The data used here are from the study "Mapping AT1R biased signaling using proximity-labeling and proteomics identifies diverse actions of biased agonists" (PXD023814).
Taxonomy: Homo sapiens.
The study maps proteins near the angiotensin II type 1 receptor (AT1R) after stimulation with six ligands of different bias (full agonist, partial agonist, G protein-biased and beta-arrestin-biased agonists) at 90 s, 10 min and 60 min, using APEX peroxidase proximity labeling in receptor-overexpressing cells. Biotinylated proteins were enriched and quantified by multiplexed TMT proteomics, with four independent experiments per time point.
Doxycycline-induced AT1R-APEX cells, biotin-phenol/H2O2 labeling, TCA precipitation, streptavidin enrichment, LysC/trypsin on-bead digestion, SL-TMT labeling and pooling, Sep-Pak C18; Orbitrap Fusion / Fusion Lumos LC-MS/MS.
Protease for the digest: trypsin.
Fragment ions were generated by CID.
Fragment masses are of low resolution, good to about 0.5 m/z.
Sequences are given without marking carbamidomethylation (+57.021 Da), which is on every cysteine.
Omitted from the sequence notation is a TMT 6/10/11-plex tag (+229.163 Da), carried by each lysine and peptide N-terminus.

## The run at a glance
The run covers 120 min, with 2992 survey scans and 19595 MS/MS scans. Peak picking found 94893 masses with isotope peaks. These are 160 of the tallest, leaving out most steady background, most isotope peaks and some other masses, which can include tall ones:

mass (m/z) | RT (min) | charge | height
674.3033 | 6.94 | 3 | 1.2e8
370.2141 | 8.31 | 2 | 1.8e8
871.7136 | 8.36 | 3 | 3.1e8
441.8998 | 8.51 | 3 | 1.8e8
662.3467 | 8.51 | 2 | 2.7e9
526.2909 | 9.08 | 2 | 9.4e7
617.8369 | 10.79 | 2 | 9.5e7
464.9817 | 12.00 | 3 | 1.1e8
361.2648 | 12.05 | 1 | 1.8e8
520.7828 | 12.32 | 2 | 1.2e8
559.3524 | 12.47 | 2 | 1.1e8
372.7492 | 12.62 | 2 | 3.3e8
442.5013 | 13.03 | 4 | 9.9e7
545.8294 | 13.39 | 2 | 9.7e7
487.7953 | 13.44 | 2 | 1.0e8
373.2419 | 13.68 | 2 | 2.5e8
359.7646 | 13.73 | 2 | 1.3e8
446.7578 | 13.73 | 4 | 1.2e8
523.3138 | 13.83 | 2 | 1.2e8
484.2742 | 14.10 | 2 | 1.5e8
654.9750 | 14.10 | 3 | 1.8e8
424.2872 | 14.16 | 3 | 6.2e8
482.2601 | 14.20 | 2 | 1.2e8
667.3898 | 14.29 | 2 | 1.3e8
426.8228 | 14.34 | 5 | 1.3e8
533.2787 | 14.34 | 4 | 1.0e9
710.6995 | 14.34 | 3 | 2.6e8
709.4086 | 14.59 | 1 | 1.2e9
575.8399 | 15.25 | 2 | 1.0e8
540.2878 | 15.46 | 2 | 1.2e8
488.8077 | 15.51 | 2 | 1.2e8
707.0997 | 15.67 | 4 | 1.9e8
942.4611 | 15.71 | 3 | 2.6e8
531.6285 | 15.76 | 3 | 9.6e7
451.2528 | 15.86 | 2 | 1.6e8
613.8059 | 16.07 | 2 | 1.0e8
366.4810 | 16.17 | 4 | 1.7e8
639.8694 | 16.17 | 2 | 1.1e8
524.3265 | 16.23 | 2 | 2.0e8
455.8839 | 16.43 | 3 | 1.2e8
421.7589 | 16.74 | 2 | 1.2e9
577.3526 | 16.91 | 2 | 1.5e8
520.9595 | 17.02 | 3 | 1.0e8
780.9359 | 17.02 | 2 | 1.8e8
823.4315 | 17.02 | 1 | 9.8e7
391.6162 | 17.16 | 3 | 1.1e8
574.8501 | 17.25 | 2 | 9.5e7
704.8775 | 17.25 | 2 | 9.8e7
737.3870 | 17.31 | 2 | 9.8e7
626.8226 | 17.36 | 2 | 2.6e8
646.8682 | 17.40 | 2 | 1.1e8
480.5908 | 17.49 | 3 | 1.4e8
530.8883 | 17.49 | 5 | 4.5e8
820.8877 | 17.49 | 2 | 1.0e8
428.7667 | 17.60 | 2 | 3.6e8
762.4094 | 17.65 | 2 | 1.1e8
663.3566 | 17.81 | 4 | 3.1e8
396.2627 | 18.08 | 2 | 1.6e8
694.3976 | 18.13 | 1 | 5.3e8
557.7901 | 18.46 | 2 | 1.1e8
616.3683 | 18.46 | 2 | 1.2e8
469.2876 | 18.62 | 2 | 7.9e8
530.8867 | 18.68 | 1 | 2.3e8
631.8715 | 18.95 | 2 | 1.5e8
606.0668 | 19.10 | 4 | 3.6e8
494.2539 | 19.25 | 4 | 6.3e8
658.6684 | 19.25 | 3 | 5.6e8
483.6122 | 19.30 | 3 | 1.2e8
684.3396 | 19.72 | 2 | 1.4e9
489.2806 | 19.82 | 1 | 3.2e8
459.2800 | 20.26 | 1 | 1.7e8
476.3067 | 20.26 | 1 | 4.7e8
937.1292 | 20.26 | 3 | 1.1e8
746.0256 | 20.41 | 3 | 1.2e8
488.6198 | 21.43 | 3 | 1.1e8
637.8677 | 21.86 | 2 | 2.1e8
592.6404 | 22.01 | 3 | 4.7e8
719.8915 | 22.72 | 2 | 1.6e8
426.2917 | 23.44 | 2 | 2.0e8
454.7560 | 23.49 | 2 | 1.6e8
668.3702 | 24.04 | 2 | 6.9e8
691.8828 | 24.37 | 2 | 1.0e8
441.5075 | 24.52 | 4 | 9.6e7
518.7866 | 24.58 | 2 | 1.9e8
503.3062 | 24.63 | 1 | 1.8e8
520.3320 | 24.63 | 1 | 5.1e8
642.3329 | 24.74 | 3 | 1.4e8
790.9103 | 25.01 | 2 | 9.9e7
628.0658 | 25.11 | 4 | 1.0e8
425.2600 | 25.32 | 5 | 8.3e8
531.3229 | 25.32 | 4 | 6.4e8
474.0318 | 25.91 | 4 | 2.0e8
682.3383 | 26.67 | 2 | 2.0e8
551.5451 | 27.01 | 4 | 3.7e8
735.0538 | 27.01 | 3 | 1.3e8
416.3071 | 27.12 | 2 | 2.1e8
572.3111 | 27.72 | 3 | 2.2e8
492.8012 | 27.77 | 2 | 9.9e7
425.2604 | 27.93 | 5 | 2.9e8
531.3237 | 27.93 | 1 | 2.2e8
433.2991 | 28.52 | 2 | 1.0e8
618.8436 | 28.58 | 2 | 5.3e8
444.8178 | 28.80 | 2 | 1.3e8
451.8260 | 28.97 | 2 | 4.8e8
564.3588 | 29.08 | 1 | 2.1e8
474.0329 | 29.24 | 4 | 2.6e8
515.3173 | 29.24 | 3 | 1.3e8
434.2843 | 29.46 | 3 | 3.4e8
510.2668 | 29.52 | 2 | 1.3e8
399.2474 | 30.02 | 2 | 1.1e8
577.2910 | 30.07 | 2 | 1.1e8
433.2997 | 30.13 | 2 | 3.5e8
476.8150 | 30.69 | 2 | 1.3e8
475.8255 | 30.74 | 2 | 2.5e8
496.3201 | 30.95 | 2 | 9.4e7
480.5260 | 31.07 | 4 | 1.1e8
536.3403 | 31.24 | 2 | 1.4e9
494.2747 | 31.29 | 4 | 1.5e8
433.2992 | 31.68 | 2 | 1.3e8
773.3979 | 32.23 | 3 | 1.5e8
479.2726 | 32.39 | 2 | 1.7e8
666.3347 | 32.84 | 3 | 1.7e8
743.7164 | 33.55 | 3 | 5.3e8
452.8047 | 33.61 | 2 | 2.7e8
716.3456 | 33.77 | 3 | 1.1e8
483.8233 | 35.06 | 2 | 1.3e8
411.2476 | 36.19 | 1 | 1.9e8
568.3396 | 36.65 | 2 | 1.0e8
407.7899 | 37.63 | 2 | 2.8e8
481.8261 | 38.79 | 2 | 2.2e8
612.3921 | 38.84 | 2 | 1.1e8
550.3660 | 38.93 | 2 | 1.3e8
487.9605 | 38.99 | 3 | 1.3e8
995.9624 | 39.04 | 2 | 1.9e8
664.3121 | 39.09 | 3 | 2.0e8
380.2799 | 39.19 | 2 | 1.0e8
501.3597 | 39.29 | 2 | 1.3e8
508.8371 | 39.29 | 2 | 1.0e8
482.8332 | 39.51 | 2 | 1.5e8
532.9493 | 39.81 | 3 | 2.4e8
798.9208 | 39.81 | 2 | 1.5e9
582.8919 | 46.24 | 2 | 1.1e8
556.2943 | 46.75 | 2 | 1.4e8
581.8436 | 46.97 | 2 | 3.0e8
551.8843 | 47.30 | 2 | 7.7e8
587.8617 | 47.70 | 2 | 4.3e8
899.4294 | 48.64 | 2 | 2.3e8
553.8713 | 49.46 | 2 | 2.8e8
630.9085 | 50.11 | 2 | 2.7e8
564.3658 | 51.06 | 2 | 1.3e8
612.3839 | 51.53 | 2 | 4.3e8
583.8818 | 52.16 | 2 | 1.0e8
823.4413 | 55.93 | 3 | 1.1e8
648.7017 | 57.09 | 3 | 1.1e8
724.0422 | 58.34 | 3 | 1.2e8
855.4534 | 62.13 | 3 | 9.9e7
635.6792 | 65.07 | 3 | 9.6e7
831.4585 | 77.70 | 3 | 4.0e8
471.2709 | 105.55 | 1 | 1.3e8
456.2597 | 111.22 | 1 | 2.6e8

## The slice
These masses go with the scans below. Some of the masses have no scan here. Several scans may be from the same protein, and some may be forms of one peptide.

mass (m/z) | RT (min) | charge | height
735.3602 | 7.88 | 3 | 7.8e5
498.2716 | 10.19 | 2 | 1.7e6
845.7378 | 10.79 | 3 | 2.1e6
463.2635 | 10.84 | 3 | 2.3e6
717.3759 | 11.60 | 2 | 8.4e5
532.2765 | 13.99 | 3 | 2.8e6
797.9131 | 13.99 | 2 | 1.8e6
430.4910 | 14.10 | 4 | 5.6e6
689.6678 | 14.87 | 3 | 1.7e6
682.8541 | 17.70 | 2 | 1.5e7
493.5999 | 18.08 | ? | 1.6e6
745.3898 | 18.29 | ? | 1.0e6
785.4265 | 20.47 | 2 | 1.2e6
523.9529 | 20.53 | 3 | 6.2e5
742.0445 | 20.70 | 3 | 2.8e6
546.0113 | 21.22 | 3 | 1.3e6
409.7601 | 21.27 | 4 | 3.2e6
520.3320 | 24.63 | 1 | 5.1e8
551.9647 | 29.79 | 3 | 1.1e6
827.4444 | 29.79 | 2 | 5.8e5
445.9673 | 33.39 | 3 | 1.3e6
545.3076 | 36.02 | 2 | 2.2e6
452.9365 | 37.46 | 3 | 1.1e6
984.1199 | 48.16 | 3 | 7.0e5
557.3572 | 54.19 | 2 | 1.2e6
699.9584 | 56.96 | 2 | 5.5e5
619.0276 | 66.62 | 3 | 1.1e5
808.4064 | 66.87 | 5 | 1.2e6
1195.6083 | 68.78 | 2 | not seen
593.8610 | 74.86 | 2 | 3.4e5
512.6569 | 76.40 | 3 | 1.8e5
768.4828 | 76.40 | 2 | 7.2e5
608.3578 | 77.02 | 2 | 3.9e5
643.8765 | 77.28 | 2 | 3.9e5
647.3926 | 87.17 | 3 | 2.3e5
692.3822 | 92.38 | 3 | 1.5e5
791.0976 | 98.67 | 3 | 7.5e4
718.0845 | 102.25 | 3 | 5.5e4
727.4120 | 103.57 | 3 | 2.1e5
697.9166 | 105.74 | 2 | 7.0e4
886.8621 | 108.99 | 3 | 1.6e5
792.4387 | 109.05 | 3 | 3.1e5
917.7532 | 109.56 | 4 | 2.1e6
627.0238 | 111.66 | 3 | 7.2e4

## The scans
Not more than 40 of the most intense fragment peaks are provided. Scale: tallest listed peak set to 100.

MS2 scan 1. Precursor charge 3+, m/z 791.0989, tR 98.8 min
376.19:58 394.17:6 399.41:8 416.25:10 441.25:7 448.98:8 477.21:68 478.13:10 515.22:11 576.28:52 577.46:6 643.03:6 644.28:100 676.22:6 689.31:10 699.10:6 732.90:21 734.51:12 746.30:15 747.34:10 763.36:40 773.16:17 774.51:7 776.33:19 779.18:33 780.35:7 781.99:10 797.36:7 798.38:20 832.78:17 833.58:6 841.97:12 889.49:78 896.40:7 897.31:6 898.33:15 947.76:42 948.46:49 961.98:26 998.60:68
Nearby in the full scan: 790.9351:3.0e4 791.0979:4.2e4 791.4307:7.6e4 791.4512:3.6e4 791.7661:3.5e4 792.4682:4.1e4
Interpretation: FQAAVQTTCDLMSLVTK, probability 90%
From: Phosphorylase b kinase regulatory subunit alpha, skeletal muscle isoform (PHKA1, P46020)
Marked peaks:
- b14-H2O²⁺ or y14-H2O²⁺, 889.49
- b16²⁺, 998.60
- y2, 477.21
- y1, 376.19
- y3 or b3, 576.28
- b15²⁺, 948.46
- b11²⁺, 732.90
- b12²⁺, 798.38
- y5, 776.33
- b13-H2O²⁺, 832.78
- b5, 746.30
- y14²⁺ or b14²⁺, 898.33
- b13²⁺, 841.97
- y2 isotope, 478.13
- b5 isotope, 747.34
- y4, 689.31
- y10²⁺, 699.10
- b10²⁺, 676.22

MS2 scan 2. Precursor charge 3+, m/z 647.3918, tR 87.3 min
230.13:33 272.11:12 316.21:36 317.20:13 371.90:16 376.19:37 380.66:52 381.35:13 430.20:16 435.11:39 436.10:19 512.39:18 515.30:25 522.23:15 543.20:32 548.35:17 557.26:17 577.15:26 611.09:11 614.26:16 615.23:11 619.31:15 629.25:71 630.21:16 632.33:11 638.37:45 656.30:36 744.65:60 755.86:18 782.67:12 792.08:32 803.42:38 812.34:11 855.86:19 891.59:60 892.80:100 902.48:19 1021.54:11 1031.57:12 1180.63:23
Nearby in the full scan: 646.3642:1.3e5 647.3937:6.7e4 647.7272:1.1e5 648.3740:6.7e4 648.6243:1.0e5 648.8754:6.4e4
Interpretation: SLLIFVYDEVRK, probability 99%
From: Sodium/potassium-transporting ATPase subunit alpha-1 (ATP1A1, P05023)
Marked peaks:
- y4²⁺, 380.66
- b4-H2O, 638.37
- b5, 803.42
- y1, 376.19
- y3²⁺, 316.21
- b4, 656.30
- b3, 543.20
- a3 or y2-NH3, 515.30
- b8, 1180.63
- b6, 902.48
- y10²⁺, 755.86
- b2, 430.20
- y3-NH3, 614.26
- b3²⁺, 272.11
- b11²⁺, 782.67
- y11²⁺, 812.34

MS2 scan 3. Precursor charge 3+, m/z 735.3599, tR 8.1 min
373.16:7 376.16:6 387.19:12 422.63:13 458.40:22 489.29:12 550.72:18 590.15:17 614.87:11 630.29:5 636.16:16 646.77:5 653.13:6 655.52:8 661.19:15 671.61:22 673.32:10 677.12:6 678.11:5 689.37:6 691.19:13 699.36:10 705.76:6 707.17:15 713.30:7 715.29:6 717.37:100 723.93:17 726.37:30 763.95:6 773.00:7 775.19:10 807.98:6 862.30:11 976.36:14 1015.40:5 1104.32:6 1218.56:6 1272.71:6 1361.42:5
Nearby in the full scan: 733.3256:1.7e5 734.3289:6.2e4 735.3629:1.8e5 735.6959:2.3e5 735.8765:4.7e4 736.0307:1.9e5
Interpretation: QYN[Deamidated]HAAANQNSNATSNIR, probability 55%; Q[Deamidated]YNHAAANQNSNATSNIR, probability 40%
From: USP6 N-terminal-like protein (USP6NL, Q92738)
Marked peaks (top candidate):
- b6²⁺, 458.40
- b10²⁺ or y13-H2O²⁺, 671.61
- b8²⁺, 550.72
- y5, 590.15
- b3, 636.16
- y6, 661.19
- y14-H2O²⁺ or b11-NH3²⁺, 707.17
- y9, 976.36
- b5²⁺, 422.63
- b4²⁺, 387.19
- y8, 862.30
- b9²⁺, 614.87
- y7, 775.19
- y10, 1104.32
- b11²⁺, 715.29
- y11, 1218.56
- b13²⁺, 807.98
- b17²⁺, 1015.40

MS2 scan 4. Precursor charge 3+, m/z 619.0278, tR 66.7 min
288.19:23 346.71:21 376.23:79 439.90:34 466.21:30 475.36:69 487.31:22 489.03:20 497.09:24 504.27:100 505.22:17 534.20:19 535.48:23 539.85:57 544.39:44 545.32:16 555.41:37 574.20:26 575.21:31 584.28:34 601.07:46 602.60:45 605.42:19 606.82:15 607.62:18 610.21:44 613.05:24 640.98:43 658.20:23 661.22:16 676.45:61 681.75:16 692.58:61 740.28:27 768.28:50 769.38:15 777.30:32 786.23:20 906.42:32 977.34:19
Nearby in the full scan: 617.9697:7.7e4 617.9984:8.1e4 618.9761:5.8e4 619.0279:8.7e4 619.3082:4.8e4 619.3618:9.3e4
Interpretation: LLVHWAECLQK, probability 99%
From: E3 SUMO-protein ligase RanBP2 (RANBP2, P49792)
Marked peaks:
- y2, 504.27
- y1, 376.23
- b6²⁺, 475.36
- b9²⁺, 676.45
- b7²⁺, 539.85
- b3, 555.41
- b5²⁺, 439.90
- y4, 777.30
- y5, 906.42
- b6-H2O²⁺, 466.21
- b10²⁺, 740.28
- parent-H2O³⁺, 613.05
- y2-NH3, 487.31
- b4²⁺, 346.71
- y6²⁺, 489.03
- y6, 977.34
- y2 isotope, 505.22

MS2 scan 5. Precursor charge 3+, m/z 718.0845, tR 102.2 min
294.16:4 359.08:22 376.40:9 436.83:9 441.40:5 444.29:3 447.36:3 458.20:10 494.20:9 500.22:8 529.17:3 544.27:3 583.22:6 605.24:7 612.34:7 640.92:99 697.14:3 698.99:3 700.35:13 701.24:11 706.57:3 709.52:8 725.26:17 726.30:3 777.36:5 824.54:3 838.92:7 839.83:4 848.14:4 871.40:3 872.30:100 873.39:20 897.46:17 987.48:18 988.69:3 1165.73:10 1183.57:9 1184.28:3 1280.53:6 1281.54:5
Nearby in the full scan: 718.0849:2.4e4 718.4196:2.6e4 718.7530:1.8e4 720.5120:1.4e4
Interpretation: VDPALFPPVPLFTAVPSR, probability 99%
From: Mannosyl-oligosaccharide glucosidase (MOGS, Q13724)
Marked peaks:
- b6, 872.30
- y12²⁺, 640.92
- y3, 359.08
- b6 isotope, 873.39
- y9, 987.48
- b15²⁺, 897.46
- b5, 725.26
- y4, 458.20
- b9, 1165.73
- b6²⁺ or y8-H2O²⁺, 436.83
- y9²⁺, 494.20
- y11, 1183.57
- b14-H2O²⁺, 838.92
- y12, 1280.53
- y12 isotope, 1281.54
- y7, 777.36
- b14²⁺, 848.14
- y5, 529.17
- b5 isotope, 726.30
- b2, 444.29

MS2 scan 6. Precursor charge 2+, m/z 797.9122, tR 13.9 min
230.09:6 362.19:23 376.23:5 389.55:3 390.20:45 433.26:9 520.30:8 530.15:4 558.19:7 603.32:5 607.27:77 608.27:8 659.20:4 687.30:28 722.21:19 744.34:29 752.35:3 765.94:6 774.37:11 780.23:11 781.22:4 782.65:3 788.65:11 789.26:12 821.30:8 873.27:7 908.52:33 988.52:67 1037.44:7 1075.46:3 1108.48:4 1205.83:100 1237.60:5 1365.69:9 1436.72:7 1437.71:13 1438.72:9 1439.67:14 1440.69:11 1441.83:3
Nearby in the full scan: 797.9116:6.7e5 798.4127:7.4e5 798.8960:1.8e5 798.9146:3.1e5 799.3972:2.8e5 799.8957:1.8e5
Interpretation: CPAESVDSSGK, probability 99%
From: Ankycorbin (RAI14, Q9P0K7)
Marked peaks:
- y10, 1205.83
- y4, 607.27
- b7, 988.52
- b1, 390.20
- y7, 908.52
- b4, 687.30
- a1, 362.19
- y5, 722.21
- b5, 774.37
- parent-H2O²⁺, 788.65
- y2, 433.26
- y4 isotope, 608.27
- y3, 520.30
- y6, 821.30
- b6, 873.27
- b3, 558.19
- y8, 1037.44
- y1, 376.23
- y10²⁺, 603.32
- a4, 659.20
- y9, 1108.48
- a3, 530.15
- b8, 1075.46

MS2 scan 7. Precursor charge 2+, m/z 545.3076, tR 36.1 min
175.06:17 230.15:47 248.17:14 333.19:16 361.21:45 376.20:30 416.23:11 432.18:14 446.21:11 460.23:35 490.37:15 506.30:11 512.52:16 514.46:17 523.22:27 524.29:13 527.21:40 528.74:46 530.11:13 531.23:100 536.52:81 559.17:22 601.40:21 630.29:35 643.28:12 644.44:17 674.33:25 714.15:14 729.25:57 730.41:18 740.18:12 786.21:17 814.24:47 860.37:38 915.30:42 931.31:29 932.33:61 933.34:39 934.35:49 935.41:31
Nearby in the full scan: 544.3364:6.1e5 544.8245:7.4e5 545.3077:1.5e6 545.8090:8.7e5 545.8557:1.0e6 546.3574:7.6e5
Interpretation: MVAPWTR, probability 95%
From: Lysosomal-associated transmembrane protein 4B (LAPTM4B, Q86VI4)
Marked peaks:
- b3, 531.23
- parent-H2O²⁺, 536.52
- y6, 729.25
- b5, 814.24
- b1, 361.21
- b6, 915.30
- b2, 460.23
- y5, 630.29
- y4, 559.17
- y6 isotope, 730.41
- y1, 175.06
- a1, 333.19
- a2, 432.18

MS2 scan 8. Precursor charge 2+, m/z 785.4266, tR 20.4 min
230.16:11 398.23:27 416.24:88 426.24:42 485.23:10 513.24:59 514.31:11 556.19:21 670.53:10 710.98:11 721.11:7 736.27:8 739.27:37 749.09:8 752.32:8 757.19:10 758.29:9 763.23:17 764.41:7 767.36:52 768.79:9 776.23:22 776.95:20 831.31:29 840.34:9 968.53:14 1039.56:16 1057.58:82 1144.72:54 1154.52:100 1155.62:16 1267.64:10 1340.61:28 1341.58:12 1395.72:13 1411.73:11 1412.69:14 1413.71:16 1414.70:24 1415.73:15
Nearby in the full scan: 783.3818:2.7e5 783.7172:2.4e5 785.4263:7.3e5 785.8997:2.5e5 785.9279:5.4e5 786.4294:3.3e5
Interpretation: PVSPETQADLQR, probability 99%
From: NHS-like protein 3 (NHSL3, Q9P206)
Marked peaks:
- b9, 1154.52
- y3, 416.24
- y9, 1057.58
- b3, 513.24
- y10, 1144.72
- b2, 426.24
- b5, 739.27
- y7, 831.31
- a2 or y3-H2O, 398.23
- parent-H2O²⁺, 776.23
- b8, 1039.56
- b9 isotope, 1155.62
- b7, 968.53
- b11, 1395.72
- b3 isotope, 514.31
- b10, 1267.64
- a3, 485.23
- b6, 840.34

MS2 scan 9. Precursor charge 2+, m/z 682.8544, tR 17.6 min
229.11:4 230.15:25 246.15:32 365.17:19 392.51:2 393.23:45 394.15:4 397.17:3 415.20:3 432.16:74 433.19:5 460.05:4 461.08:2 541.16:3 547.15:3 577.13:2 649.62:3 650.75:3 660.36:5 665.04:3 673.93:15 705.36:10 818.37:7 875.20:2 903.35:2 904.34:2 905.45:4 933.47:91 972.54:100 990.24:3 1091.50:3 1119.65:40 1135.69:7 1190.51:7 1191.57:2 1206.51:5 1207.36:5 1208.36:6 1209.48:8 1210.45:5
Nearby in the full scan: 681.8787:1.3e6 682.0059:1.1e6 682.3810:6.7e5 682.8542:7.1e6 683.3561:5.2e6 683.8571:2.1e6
Interpretation: YPSQLDGEAR, probability 99%
From: USP6 N-terminal-like protein (USP6NL, Q92738)
Marked peaks:
- y9, 972.54
- b6, 933.47
- y4, 432.16
- b1, 393.23
- b8, 1119.65
- y2, 246.15
- a1, 365.17
- parent-H2O²⁺, 673.93
- b4, 705.36
- b9, 1190.51
- b5, 818.37
- y6, 660.36
- y4 isotope, 433.19
- a6, 905.45
- y2-NH3, 229.11
- b1 isotope, 394.15
- y4-NH3, 415.20
- y5, 547.15
- a8, 1091.50
- b9 isotope, 1191.57

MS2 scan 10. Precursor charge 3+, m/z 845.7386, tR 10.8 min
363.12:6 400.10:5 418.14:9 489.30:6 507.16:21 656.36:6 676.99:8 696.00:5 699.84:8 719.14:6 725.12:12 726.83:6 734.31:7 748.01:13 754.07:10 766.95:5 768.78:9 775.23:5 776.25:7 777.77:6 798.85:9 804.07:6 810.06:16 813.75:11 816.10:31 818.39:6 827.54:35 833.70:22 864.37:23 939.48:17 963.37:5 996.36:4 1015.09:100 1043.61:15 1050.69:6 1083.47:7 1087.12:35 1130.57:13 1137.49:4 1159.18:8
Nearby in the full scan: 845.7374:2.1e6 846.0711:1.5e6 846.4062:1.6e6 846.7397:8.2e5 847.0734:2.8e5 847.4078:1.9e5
Interpretation: GGSSSGGGYGSGGGGSSSVKGSSGEA, probability 99%
From: Keratin, type II cytoskeletal 2 epidermal (KRT2, P35908) (or a close relative), a common contaminant
Marked peaks:
- b20²⁺, 1015.09
- b19-H2O²⁺, 827.54
- b22²⁺, 1087.12
- y7, 864.37
- y6, 507.16
- b9, 939.48
- b21²⁺, 1043.61
- b23²⁺, 1130.57
- y17²⁺, 798.85
- b16²⁺, 699.84
- b24²⁺, 1159.18
- b11, 1083.47
- b8, 776.25
- b17-H2O²⁺, 734.31
- b15²⁺, 656.36
- b18-H2O²⁺, 777.77
- y6-H2O, 489.30
- y9, 1050.69
- b7, 719.14
- y4, 363.12
- y15²⁺, 726.83
- y8, 963.37
- b10, 996.36
- y10, 1137.49

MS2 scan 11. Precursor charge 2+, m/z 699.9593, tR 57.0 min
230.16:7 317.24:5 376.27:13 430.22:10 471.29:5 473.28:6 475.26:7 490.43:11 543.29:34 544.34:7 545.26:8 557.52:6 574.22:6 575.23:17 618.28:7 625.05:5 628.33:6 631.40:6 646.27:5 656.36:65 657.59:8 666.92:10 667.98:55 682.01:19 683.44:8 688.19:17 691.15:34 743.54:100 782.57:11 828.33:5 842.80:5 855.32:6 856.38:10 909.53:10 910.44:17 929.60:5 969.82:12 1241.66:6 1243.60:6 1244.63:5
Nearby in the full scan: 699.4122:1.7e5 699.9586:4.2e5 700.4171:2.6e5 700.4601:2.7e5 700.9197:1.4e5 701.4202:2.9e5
Interpretation: SILIPGVGGK, probability 99%
From: Receptor-type tyrosine-protein phosphatase gamma (PTPRG, P23470)
Marked peaks:
- y6, 743.54
- b4, 656.36
- b3, 543.29
- parent-H2O²⁺, 691.15
- y1, 376.27
- y3, 490.43
- a6, 782.57
- b7, 909.53
- b2, 430.22
- y7, 856.38
- b3 isotope, 544.34
- y3-NH3, 473.28
- y5, 646.27
- b1, 317.24

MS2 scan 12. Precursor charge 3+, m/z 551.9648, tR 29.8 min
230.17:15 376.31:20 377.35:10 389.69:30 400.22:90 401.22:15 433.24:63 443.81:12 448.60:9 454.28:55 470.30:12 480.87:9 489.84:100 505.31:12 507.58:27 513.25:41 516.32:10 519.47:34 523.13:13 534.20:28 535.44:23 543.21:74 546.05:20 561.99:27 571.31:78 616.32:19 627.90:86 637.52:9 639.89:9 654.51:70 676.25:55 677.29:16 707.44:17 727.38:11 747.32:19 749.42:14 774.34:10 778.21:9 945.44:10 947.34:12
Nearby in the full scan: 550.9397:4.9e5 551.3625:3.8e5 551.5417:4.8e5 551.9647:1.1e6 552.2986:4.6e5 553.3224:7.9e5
Interpretation: EPPPGAEAYIPQR, probability 99%
From: Phospholipid-transporting ATPase IH (ATP11A, P98196)
Marked peaks:
- b8²⁺, 489.84
- y3, 400.22
- b10²⁺, 627.90
- b9²⁺, 571.31
- y5 or b11²⁺, 676.25
- b7²⁺, 454.28
- y4, 513.25
- b6²⁺, 389.69
- parent-H2O³⁺, 546.05
- y6, 747.32
- b5, 707.44
- y3 isotope, 401.22
- y8, 947.34
- b8-H2O²⁺, 480.87

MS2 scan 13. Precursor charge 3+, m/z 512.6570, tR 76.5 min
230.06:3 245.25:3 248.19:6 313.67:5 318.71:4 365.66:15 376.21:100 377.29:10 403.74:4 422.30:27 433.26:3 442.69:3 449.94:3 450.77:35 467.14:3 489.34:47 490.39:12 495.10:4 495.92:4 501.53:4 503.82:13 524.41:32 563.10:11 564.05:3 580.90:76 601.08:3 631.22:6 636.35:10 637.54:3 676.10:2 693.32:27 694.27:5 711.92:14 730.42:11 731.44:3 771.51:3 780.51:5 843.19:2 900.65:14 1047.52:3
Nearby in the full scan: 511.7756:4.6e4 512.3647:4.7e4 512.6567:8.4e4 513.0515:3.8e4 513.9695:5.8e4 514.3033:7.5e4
Interpretation: STVNVLGFLK, probability 99%
From: Receptor-type tyrosine-protein phosphatase gamma (PTPRG, P23470)
Marked peaks:
- y1, 376.21
- b9²⁺, 580.90
- y2, 489.34
- b7²⁺, 450.77
- b8²⁺, 524.41
- b6²⁺, 422.30
- y4, 693.32
- b5²⁺, 365.66
- b7, 900.65
- y2 isotope, 490.39
- b5, 730.42
- y3, 636.35
- y1 isotope, 377.29
- b4, 631.22
- y4 isotope, 694.27
- y3²⁺, 318.71
- y5²⁺, 403.74
- y3 isotope, 637.54
- b5 isotope, 731.44
- b8, 1047.52
- y2²⁺, 245.25

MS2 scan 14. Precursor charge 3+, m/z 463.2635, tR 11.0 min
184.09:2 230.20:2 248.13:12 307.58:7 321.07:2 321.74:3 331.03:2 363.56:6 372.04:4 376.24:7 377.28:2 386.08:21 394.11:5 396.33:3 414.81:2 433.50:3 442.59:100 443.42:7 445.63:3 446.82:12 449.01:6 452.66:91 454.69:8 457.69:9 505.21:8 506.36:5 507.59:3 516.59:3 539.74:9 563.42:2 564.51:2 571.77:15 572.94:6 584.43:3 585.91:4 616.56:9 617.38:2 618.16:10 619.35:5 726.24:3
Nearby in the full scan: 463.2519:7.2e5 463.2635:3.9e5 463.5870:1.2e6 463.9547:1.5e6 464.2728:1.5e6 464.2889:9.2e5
Interpretation: M[Oxidation]QLQHEK, probability 80%
From: Coiled-coil domain-containing protein 6 (CCDC6, Q16204), if the peptide is right
Marked peaks:
- y5²⁺ or b5²⁺, 442.59
- y4²⁺, 386.08
- b3, 618.16
- y1, 376.24
- b3 isotope, 619.35

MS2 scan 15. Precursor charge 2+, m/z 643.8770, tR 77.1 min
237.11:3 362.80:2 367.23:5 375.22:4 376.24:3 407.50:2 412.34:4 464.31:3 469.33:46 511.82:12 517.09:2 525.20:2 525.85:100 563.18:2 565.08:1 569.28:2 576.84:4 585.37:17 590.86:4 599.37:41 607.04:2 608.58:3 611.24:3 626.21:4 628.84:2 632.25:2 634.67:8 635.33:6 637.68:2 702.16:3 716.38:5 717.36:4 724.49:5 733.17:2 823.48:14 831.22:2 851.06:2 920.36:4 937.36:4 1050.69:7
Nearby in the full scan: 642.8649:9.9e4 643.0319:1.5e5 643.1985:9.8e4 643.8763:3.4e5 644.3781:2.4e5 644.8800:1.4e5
Interpretation: HPFLVNLFA, probability 98%
From: Serine/threonine-protein kinase N2 (PKN2, Q16513)
Marked peaks:
- b7²⁺, 525.85
- b6²⁺, 469.33
- b8²⁺, 599.37
- y7 or b5, 823.48
- b7, 1050.69
- b4, 724.49
- b1, 367.23
- b3, 611.24
- y2, 237.11

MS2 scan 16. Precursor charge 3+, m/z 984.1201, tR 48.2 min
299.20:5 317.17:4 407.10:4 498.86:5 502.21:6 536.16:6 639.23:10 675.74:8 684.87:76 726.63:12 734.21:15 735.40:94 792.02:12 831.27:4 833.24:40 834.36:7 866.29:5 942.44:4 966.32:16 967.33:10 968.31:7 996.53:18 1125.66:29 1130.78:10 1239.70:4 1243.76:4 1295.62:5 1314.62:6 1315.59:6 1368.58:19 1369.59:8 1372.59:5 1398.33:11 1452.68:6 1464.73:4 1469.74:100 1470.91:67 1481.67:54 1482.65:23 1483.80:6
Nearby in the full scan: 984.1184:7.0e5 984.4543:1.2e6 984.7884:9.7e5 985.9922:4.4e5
Interpretation: unknown

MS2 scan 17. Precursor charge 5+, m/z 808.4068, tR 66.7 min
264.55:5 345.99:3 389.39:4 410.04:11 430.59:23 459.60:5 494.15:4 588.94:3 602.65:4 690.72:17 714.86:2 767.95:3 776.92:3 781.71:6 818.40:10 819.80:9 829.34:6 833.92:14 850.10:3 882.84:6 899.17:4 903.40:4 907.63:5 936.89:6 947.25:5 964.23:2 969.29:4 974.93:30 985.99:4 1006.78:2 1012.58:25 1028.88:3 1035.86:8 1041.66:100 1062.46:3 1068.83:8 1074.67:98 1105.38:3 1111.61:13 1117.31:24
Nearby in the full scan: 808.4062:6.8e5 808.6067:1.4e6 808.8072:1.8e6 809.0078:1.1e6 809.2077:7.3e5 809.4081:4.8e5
Interpretation: no reliable match

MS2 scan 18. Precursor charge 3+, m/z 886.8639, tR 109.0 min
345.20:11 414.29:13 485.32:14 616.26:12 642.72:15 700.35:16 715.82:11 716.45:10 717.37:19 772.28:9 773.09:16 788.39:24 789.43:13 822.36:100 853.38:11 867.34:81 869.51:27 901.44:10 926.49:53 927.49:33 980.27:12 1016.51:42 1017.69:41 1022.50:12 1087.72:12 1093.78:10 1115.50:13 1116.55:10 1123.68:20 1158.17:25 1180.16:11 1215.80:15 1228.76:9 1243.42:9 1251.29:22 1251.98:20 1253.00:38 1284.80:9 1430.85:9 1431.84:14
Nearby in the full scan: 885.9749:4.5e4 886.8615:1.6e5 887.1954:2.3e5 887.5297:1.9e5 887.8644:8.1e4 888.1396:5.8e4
Interpretation: ALAMTALDVIFKPELLEGIR, probability 99%
From: Xaa-Arg dipeptidase (PM20D2, Q8IYS1)
Marked peaks:
- y12²⁺, 822.36
- b12²⁺, 867.34
- y8, 926.49
- b8, 1016.51
- y8 isotope, 927.49
- b17²⁺, 1158.17
- b6, 788.39
- b5, 717.37
- y6, 700.35
- b3, 485.32
- b2, 414.29
- b6 isotope, 789.43
- b9, 1115.50
- b14²⁺, 980.27
- y16²⁺, 1022.50
- y17²⁺, 1087.72
- b4, 616.26
- y10²⁺, 715.82
- y3, 345.20
- y19²⁺, 1180.16
- b7, 901.44
- b9 isotope, 1116.55
- b10, 1228.76
- y10, 1430.85

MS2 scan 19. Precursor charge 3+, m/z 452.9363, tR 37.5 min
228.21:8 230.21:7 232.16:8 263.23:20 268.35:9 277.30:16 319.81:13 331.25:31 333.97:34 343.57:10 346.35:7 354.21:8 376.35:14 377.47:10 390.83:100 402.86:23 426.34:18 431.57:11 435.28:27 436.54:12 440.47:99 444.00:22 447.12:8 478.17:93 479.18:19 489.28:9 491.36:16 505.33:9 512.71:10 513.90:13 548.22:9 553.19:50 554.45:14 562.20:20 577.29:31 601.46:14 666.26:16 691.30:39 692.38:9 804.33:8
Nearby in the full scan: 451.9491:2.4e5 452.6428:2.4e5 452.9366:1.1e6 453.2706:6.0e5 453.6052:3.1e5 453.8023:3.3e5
Interpretation: HSVINVFVGR, probability 99%
From: NHS-like protein 1 (NHSL1, Q5SYE7)
Marked peaks:
- b5²⁺, 390.83
- b6²⁺, 440.47
- y4, 478.17
- b3, 553.19
- y6, 691.30
- b4²⁺, 333.97
- y5, 577.29
- y3, 331.25
- y7²⁺, 402.86
- y4 isotope, 479.18
- b4, 666.26
- b3²⁺, 277.30
- b8-H2O²⁺, 554.45
- b7²⁺, 513.90
- y6 isotope, 692.38
- parent-H2O³⁺, 447.12
- y7, 804.33
- y2, 232.16
- y6²⁺, 346.35

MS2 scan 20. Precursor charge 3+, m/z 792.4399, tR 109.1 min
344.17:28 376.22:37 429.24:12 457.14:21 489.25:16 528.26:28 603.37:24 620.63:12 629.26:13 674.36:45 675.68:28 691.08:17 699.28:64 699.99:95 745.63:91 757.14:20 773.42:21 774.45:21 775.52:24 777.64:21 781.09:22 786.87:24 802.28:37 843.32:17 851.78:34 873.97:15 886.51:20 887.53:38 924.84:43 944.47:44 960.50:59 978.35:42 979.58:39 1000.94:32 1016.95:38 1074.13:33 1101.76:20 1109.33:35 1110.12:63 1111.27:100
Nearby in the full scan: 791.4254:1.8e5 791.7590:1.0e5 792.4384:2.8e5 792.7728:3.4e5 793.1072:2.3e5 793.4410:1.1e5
Interpretation: NLATAYDNFVELVANLK + a sodium ion in place of a proton (+21.982 Da) (site open), probability 90%
From: Programmed cell death 6-interacting protein (PDCD6IP, Q8WUM4)
Marked peaks:
- b11²⁺, 745.63
- y10²⁺, 699.28
- y15²⁺ or b7-H2O, 960.50
- y4, 674.36
- b15²⁺, 944.47
- y14²⁺, 924.84
- b7, 978.35
- y16²⁺, 1016.95
- y1, 376.22
- b12²⁺, 802.28
- b13²⁺, 851.78
- b16²⁺, 1000.94
- b3, 528.26
- b1, 344.17
- y3, 603.37
- b2, 457.14
- y5, 773.42
- y6, 886.51
- y11²⁺, 757.14
- y2, 489.25
- y13²⁺, 873.97
- b4, 629.26
- a2, 429.24
- b9²⁺, 620.63

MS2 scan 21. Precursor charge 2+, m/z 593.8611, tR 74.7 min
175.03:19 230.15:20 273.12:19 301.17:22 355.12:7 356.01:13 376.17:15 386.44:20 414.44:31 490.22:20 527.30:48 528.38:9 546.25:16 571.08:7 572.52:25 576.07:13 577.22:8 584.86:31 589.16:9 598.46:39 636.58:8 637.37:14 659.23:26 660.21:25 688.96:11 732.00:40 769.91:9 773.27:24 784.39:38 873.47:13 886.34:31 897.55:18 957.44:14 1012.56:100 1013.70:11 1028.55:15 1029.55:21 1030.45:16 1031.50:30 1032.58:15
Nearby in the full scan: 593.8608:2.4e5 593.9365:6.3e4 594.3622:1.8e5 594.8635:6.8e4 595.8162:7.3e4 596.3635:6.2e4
Interpretation: ALLAWLDR, probability 99%
From: Connector enhancer of kinase suppressor of ras 3 (CNKSR3, Q6P9H4) (or a close relative)
Marked peaks:
- b7, 1012.56
- b3, 527.30
- b4, 598.46
- b5, 784.39
- parent-H2O²⁺, 584.86
- y7, 886.34
- y6, 773.27
- b1, 301.17
- a1, 273.12
- y1, 175.03
- b6, 897.55
- b7 isotope, 1013.70
- b3 isotope, 528.38
- y4, 589.16
- y4-H2O, 571.08

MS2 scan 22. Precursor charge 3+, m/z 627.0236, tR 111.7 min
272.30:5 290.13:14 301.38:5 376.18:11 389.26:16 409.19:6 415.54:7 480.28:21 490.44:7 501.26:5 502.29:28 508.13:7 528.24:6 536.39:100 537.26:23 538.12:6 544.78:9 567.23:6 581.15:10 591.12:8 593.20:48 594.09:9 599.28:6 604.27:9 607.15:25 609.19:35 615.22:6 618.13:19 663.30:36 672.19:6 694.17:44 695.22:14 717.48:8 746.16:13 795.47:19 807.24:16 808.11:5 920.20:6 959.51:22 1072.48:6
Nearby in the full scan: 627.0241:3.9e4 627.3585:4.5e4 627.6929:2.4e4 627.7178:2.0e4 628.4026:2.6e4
Interpretation: VSLMGLEILSAFVDR, probability 99%
From: a variant or close relative of CLIP-associating protein 1 (CLASP1, Q7Z460)
Marked peaks:
- y4, 536.39
- b9²⁺, 593.20
- y6, 694.17
- b11-H2O²⁺, 663.30
- y5, 607.15
- y4 isotope, 537.26
- b7, 959.51
- b7²⁺, 480.28
- b13²⁺, 795.47
- y3, 389.26
- y7, 807.24
- y2, 290.13
- y6 isotope, 695.22
- b12²⁺, 746.16
- b5, 717.48
- b8, 1072.48
- a1, 301.38
- y7 isotope, 808.11
- a3, 501.26

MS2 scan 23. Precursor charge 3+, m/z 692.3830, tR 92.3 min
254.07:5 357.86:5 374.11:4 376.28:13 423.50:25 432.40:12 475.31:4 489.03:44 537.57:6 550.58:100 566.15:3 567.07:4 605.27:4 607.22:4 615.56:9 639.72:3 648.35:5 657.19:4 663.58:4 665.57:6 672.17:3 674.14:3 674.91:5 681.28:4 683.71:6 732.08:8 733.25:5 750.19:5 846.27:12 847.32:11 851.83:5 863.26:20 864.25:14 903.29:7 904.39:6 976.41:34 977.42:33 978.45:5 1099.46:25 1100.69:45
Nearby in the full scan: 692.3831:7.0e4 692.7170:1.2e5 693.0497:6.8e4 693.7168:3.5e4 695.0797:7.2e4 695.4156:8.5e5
Interpretation: CTATSLIPVGPIQWFR, probability 90%
From: Tyrosine-protein phosphatase non-receptor type substrate 1 (SIRPA, P78324)
Marked peaks:
- y9²⁺, 550.58
- b7, 976.41
- y6²⁺, 423.50
- y9, 1099.46
- b6, 863.26
- b6 isotope, 864.25
- b6²⁺, 432.40
- y6, 846.27
- b10²⁺, 615.56
- b5-H2O or y5-NH3, 732.08
- y7, 903.29
- b5, 750.19

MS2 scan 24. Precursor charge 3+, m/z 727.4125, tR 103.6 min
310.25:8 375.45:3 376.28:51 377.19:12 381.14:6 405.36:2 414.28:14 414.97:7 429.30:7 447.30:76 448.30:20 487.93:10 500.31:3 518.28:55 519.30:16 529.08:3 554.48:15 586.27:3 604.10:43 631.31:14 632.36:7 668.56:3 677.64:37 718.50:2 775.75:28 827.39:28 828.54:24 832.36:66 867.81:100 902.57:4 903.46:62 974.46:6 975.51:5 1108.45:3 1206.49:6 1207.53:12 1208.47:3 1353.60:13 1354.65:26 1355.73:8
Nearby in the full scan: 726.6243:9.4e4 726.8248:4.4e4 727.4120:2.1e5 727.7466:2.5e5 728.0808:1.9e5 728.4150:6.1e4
Interpretation: YFYFQEVFPVLAAK, probability 90%
From: a variant or close relative of Programmed cell death 6-interacting protein (PDCD6IP, Q8WUM4)
Marked peaks:
- b12²⁺, 867.81
- y2, 447.30
- b11²⁺ or b4-H2O, 832.36
- b13²⁺, 903.46
- y3, 518.28
- y1, 376.28
- b7²⁺, 604.10
- b8²⁺, 677.64
- y6, 827.39
- b10²⁺, 775.75
- y2 isotope, 448.30
- y3 isotope, 519.30
- b6²⁺, 554.48
- y4, 631.31
- y6²⁺, 414.28
- b8, 1353.60
- y1 isotope, 377.19
- y7²⁺, 487.93
- y4 isotope, 632.36
- y2-H2O, 429.30
- y7, 974.46
- b7, 1206.49
- y3-H2O, 500.31
- b8-H2O²⁺, 668.56

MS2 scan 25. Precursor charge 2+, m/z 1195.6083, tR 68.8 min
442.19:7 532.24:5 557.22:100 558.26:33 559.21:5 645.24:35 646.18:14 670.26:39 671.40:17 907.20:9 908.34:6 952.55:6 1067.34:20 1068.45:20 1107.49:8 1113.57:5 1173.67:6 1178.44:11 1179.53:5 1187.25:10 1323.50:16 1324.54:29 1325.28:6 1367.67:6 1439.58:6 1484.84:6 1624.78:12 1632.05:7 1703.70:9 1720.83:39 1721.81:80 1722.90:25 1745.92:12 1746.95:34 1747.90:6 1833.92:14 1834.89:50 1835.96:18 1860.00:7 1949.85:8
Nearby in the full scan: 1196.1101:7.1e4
Interpretation: VLDIPGQDSETVFDIQNDR, probability 99%
From: Serine/threonine-protein kinase N2 (PKN2, Q16513)
Marked peaks:
- b3, 557.22
- b4, 670.26
- y15, 1720.83
- y5, 645.24
- b3 isotope, 558.26
- b8, 1067.34
- b4 isotope, 671.40
- y11, 1323.50
- y5 isotope, 646.18
- y16, 1833.92
- b14, 1745.92
- y15-NH3, 1703.70
- y7, 907.20
- y9, 1107.49
- b2, 442.19
- y7 isotope, 908.34
- b11-NH3, 1367.67
- b7, 952.55
- y4, 532.24

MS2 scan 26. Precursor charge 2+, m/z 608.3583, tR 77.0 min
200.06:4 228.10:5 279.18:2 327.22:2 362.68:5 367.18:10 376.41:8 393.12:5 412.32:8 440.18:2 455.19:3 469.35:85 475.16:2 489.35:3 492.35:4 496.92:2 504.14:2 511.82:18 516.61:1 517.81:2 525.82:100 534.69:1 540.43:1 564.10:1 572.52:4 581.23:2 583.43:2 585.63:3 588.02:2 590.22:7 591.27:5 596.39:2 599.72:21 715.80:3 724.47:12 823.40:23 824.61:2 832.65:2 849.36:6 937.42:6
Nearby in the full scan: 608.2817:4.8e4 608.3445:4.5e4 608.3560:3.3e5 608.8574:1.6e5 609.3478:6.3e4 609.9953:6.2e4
Against scan 15, the neutral mass is about 71.04 Da lighter. Shared peaks include that scan's b1, b4, b6²⁺ and b7²⁺.
Interpretation: HPFLVNLF, probability 99%
From: Serine/threonine-protein kinase N2 (PKN2, Q16513) (or a close relative)
Marked peaks:
- b7²⁺, 525.82
- b6²⁺, 469.35
- b5, 823.40
- b4, 724.47
- b1, 367.18
- b5²⁺, 412.32
- y7, 849.36
- b6, 937.42
- y3, 393.12
- y4, 492.35
- a3, 583.43
- y2, 279.18

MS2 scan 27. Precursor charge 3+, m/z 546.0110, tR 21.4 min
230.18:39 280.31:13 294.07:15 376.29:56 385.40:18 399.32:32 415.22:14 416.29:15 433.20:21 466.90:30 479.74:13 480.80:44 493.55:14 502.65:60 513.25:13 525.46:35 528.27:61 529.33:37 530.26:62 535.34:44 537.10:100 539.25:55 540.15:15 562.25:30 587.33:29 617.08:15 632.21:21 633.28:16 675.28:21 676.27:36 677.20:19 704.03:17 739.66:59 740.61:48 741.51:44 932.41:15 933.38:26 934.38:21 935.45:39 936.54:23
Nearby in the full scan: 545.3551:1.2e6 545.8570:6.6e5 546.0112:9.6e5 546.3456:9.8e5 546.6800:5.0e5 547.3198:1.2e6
Interpretation: KPLYHYK, probability 98%
From: TRAF2 and NCK-interacting protein kinase (TNIK, Q9UKE5)
Marked peaks:
- y1, 376.29
- y2, 539.25
- b4²⁺, 480.80
- y3, 676.27
- y6²⁺, 525.46
- b3²⁺, 399.32
- b1, 587.33
- y3 isotope, 677.20
- b1²⁺, 294.07

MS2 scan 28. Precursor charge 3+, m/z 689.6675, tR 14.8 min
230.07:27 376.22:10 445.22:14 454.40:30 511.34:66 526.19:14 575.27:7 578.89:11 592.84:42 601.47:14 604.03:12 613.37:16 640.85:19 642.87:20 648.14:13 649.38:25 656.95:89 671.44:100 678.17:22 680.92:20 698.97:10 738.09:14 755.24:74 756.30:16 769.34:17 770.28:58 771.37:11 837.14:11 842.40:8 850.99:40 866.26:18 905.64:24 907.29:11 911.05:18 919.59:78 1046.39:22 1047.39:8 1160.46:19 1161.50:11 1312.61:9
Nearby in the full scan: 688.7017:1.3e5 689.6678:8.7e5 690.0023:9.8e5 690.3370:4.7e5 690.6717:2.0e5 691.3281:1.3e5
Interpretation: TNPEVHNYQPQYHPN, probability 99%
From: Band 4.1-like protein 4B (EPB41L4B, Q9H329)
Marked peaks:
- b4, 671.44
- b9²⁺, 656.95
- b13²⁺, 919.59
- y6, 755.24
- b7²⁺, 511.34
- b5, 770.28
- b8²⁺, 592.84
- b12²⁺, 850.99
- b6²⁺, 454.40
- y2, 230.07
- y10²⁺, 649.38
- y8, 1046.39
- y9, 1160.46
- b11²⁺, 769.34
- b13³⁺, 613.37
- y6 isotope, 756.30
- b2, 445.22
- b5 isotope, 771.37
- y9 isotope, 1161.50
- b6, 907.29
- y11²⁺, 698.97
- b9, 1312.61
- y8 isotope, 1047.39

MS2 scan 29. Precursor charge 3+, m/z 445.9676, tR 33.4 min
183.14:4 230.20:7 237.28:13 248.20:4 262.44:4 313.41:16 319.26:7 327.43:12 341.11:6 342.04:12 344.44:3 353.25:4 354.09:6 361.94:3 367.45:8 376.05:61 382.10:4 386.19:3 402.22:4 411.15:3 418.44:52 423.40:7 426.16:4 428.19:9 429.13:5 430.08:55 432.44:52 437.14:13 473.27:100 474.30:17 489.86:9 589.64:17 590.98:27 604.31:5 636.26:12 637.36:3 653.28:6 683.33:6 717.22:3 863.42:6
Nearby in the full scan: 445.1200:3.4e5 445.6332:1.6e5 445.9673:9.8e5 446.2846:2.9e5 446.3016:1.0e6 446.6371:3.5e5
Interpretation: RGPLPIPK, probability 95%
From: Proline-serine-threonine phosphatase-interacting protein 2 (PSTPIP2, Q9H939)
Marked peaks:
- y2, 473.27
- y1 or b5²⁺, 376.05
- b6²⁺, 432.44
- y2 isotope, 474.30
- y2²⁺, 237.28
- y4²⁺, 342.04
- b4²⁺, 327.43
- b4-NH3, 636.26
- b4, 653.28
- y4, 683.33
- b6, 863.42
- b2-NH3, 426.16
- b1, 386.19
- b4-NH3 isotope, 637.36

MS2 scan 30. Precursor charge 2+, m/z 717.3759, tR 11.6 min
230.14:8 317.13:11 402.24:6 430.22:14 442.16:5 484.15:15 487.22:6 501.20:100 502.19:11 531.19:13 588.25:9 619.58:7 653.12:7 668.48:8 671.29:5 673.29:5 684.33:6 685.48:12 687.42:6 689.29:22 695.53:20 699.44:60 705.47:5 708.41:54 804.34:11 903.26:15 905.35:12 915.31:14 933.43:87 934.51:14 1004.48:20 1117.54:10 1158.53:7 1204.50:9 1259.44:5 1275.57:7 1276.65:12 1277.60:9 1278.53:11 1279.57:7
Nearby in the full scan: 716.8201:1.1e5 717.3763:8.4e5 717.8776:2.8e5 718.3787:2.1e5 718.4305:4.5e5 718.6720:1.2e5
Interpretation: SLTGESEPQTR, probability 99%
From: Sodium/potassium-transporting ATPase subunit alpha-1 (ATP1A1, P05023) (or a close relative)
Marked peaks:
- y4, 501.20
- b7, 933.43
- b5-H2O, 699.44
- parent-H2O²⁺, 708.41
- a5, 689.29
- y9, 1004.48
- y8, 903.26
- y4-NH3, 484.15
- b2, 430.22
- b7-H2O, 915.31
- b7 isotope, 934.51
- b3, 531.19
- y4 isotope, 502.19
- b6, 804.34
- b1, 317.13
- y10, 1117.54
- b4, 588.25
- b9, 1158.53
- a2, 402.24
- b10, 1259.44

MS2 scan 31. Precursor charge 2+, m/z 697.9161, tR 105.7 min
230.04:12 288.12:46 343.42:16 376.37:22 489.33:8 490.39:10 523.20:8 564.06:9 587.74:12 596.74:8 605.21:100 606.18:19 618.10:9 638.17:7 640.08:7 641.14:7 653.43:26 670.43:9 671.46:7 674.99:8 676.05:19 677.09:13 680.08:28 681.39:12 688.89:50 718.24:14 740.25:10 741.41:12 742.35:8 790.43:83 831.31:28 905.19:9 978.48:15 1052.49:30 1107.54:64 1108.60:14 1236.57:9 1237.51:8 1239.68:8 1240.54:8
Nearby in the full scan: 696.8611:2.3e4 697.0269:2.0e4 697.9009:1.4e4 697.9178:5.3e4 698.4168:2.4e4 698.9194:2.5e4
Interpretation: LFDLLFEIR, probability 99%
From: Exocyst complex component 6 (EXOC6, Q8TAG9)
Marked peaks:
- b3, 605.21
- y6, 790.43
- b7, 1107.54
- parent-H2O²⁺, 688.89
- y2, 288.12
- y8, 1052.49
- b5, 831.31
- b3 isotope, 606.18
- b1, 343.42
- b6, 978.48
- b7 isotope, 1108.60
- b4, 718.24
- b2, 490.39
- y7, 905.19
- y4, 564.06

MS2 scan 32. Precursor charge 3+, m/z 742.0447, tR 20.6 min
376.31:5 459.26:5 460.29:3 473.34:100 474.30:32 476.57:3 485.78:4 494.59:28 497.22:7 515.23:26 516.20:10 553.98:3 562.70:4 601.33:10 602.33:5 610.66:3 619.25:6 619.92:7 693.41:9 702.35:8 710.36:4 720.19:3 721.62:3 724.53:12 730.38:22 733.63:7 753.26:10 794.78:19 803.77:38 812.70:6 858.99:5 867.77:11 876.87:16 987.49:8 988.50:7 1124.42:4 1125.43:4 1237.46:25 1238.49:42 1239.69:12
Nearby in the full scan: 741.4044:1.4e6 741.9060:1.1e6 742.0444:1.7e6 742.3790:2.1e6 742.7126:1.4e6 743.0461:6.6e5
Interpretation: TQSSSCEDLPSTTQPK, probability 99%
From: a variant or close relative of Peripheral plasma membrane protein CASK (CASK, O14936)
Marked peaks:
- y2, 473.34
- b13-H2O²⁺, 803.77
- y2 isotope, 474.30
- y7²⁺, 494.59
- b9, 1237.46
- b14²⁺, 876.87
- y3, 601.33
- y7, 987.49
- b9²⁺, 619.25
- b2, 459.26
- y1, 376.31
- y3 isotope, 602.33
- b8, 1124.42
- b8²⁺, 562.70
- b5, 720.19

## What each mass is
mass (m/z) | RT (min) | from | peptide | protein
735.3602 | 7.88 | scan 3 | QYN[Deamidated]HAAANQNSNATSNIR (site uncertain) | USP6NL
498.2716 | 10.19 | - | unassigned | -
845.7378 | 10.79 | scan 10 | GGSSSGGGYGSGGGGSSSVKGSSGEA | KRT2 (or a close relative), a contaminant
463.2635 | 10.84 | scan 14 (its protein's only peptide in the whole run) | M[Oxidation]QLQHEK (uncertain) | CCDC6, if the peptide is right (rests on one peptide)
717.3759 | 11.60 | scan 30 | SLTGESEPQTR | ATP1A1 (or a close relative)
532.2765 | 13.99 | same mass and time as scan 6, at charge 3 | CPAESVDSSGK | RAI14
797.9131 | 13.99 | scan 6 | CPAESVDSSGK | RAI14
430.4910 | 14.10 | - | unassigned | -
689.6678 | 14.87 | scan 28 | TNPEVHNYQPQYHPN | EPB41L4B
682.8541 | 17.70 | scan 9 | YPSQLDGEAR | USP6NL
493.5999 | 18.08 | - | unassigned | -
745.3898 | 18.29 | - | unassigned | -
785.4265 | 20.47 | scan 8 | PVSPETQADLQR | NHSL3
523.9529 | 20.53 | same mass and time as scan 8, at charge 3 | PVSPETQADLQR | NHSL3
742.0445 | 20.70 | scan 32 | TQSSSCEDLPSTTQPK | a variant or close relative of CASK
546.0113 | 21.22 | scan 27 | KPLYHYK | TNIK
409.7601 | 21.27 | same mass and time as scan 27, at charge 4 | KPLYHYK | TNIK
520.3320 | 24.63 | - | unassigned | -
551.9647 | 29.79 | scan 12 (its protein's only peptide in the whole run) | EPPPGAEAYIPQR | ATP11A (rests on one peptide)
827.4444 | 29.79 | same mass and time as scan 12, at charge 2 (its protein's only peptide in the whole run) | EPPPGAEAYIPQR | ATP11A (rests on one peptide)
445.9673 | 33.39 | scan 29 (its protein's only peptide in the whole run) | RGPLPIPK | PSTPIP2 (rests on one peptide)
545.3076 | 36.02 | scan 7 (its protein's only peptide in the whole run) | MVAPWTR | LAPTM4B (rests on one peptide)
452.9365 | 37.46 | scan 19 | HSVINVFVGR | NHSL1
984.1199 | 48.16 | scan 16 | unassigned | -
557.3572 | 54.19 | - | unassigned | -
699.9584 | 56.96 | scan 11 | SILIPGVGGK | PTPRG
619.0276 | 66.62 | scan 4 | LLVHWAECLQK | RANBP2
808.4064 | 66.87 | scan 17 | unassigned | -
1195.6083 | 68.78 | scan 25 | VLDIPGQDSETVFDIQNDR | PKN2
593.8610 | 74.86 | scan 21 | ALLAWLDR | CNKSR3 (or a close relative)
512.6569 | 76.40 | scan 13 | STVNVLGFLK | PTPRG
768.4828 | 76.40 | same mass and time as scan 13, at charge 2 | STVNVLGFLK | PTPRG
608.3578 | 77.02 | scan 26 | HPFLVNLF | PKN2 (or a close relative)
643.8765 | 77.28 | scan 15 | HPFLVNLFA | PKN2
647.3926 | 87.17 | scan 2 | SLLIFVYDEVRK | ATP1A1
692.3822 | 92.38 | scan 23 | CTATSLIPVGPIQWFR | SIRPA
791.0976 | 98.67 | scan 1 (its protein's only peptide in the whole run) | FQAAVQTTCDLMSLVTK | PHKA1 (rests on one peptide)
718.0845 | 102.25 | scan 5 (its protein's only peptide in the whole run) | VDPALFPPVPLFTAVPSR | MOGS (rests on one peptide)
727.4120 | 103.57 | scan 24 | YFYFQEVFPVLAAK | a variant or close relative of PDCD6IP
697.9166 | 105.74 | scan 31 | LFDLLFEIR | EXOC6
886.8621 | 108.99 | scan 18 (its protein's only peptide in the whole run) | ALAMTALDVIFKPELLEGIR | PM20D2 (rests on one peptide)
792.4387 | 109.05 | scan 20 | NLATAYDNFVELVANLK, carrying a sodium ion in place of a proton (+21.982 Da) at an undetermined site | PDCD6IP
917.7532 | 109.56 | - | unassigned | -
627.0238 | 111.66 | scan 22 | VSLMGLEILSAFVDR | a variant or close relative of CLASP1

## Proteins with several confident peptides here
- Scans 2 and 30: 2 peptides of Sodium/potassium-transporting ATPase subunit alpha-1 (ATP1A1, P05023). These scans cover residues 217-227 and 995-1006 of its 1023 residues. 1 of the peptides could also come from a close relative.
- Scans 3 and 9: 2 peptides of USP6 N-terminal-like protein (USP6NL, Q92738). These scans cover residues 463-480 and 615-624 of its 828 residues.
- Scans 11 and 13: 2 peptides of Receptor-type tyrosine-protein phosphatase gamma (PTPRG, P23470). These scans cover residues 1084-1093 and 1138-1147 of its 1445 residues.
- Scans 15, 25 and 26: 3 peptides of Serine/threonine-protein kinase N2 (PKN2, Q16513). These scans cover residues 595-613 and 717-725 of its 984 residues. 1 of the peptides could also come from a close relative.
- Scans 20 and 24: 2 peptides of Programmed cell death 6-interacting protein (PDCD6IP, Q8WUM4) or of its close relatives.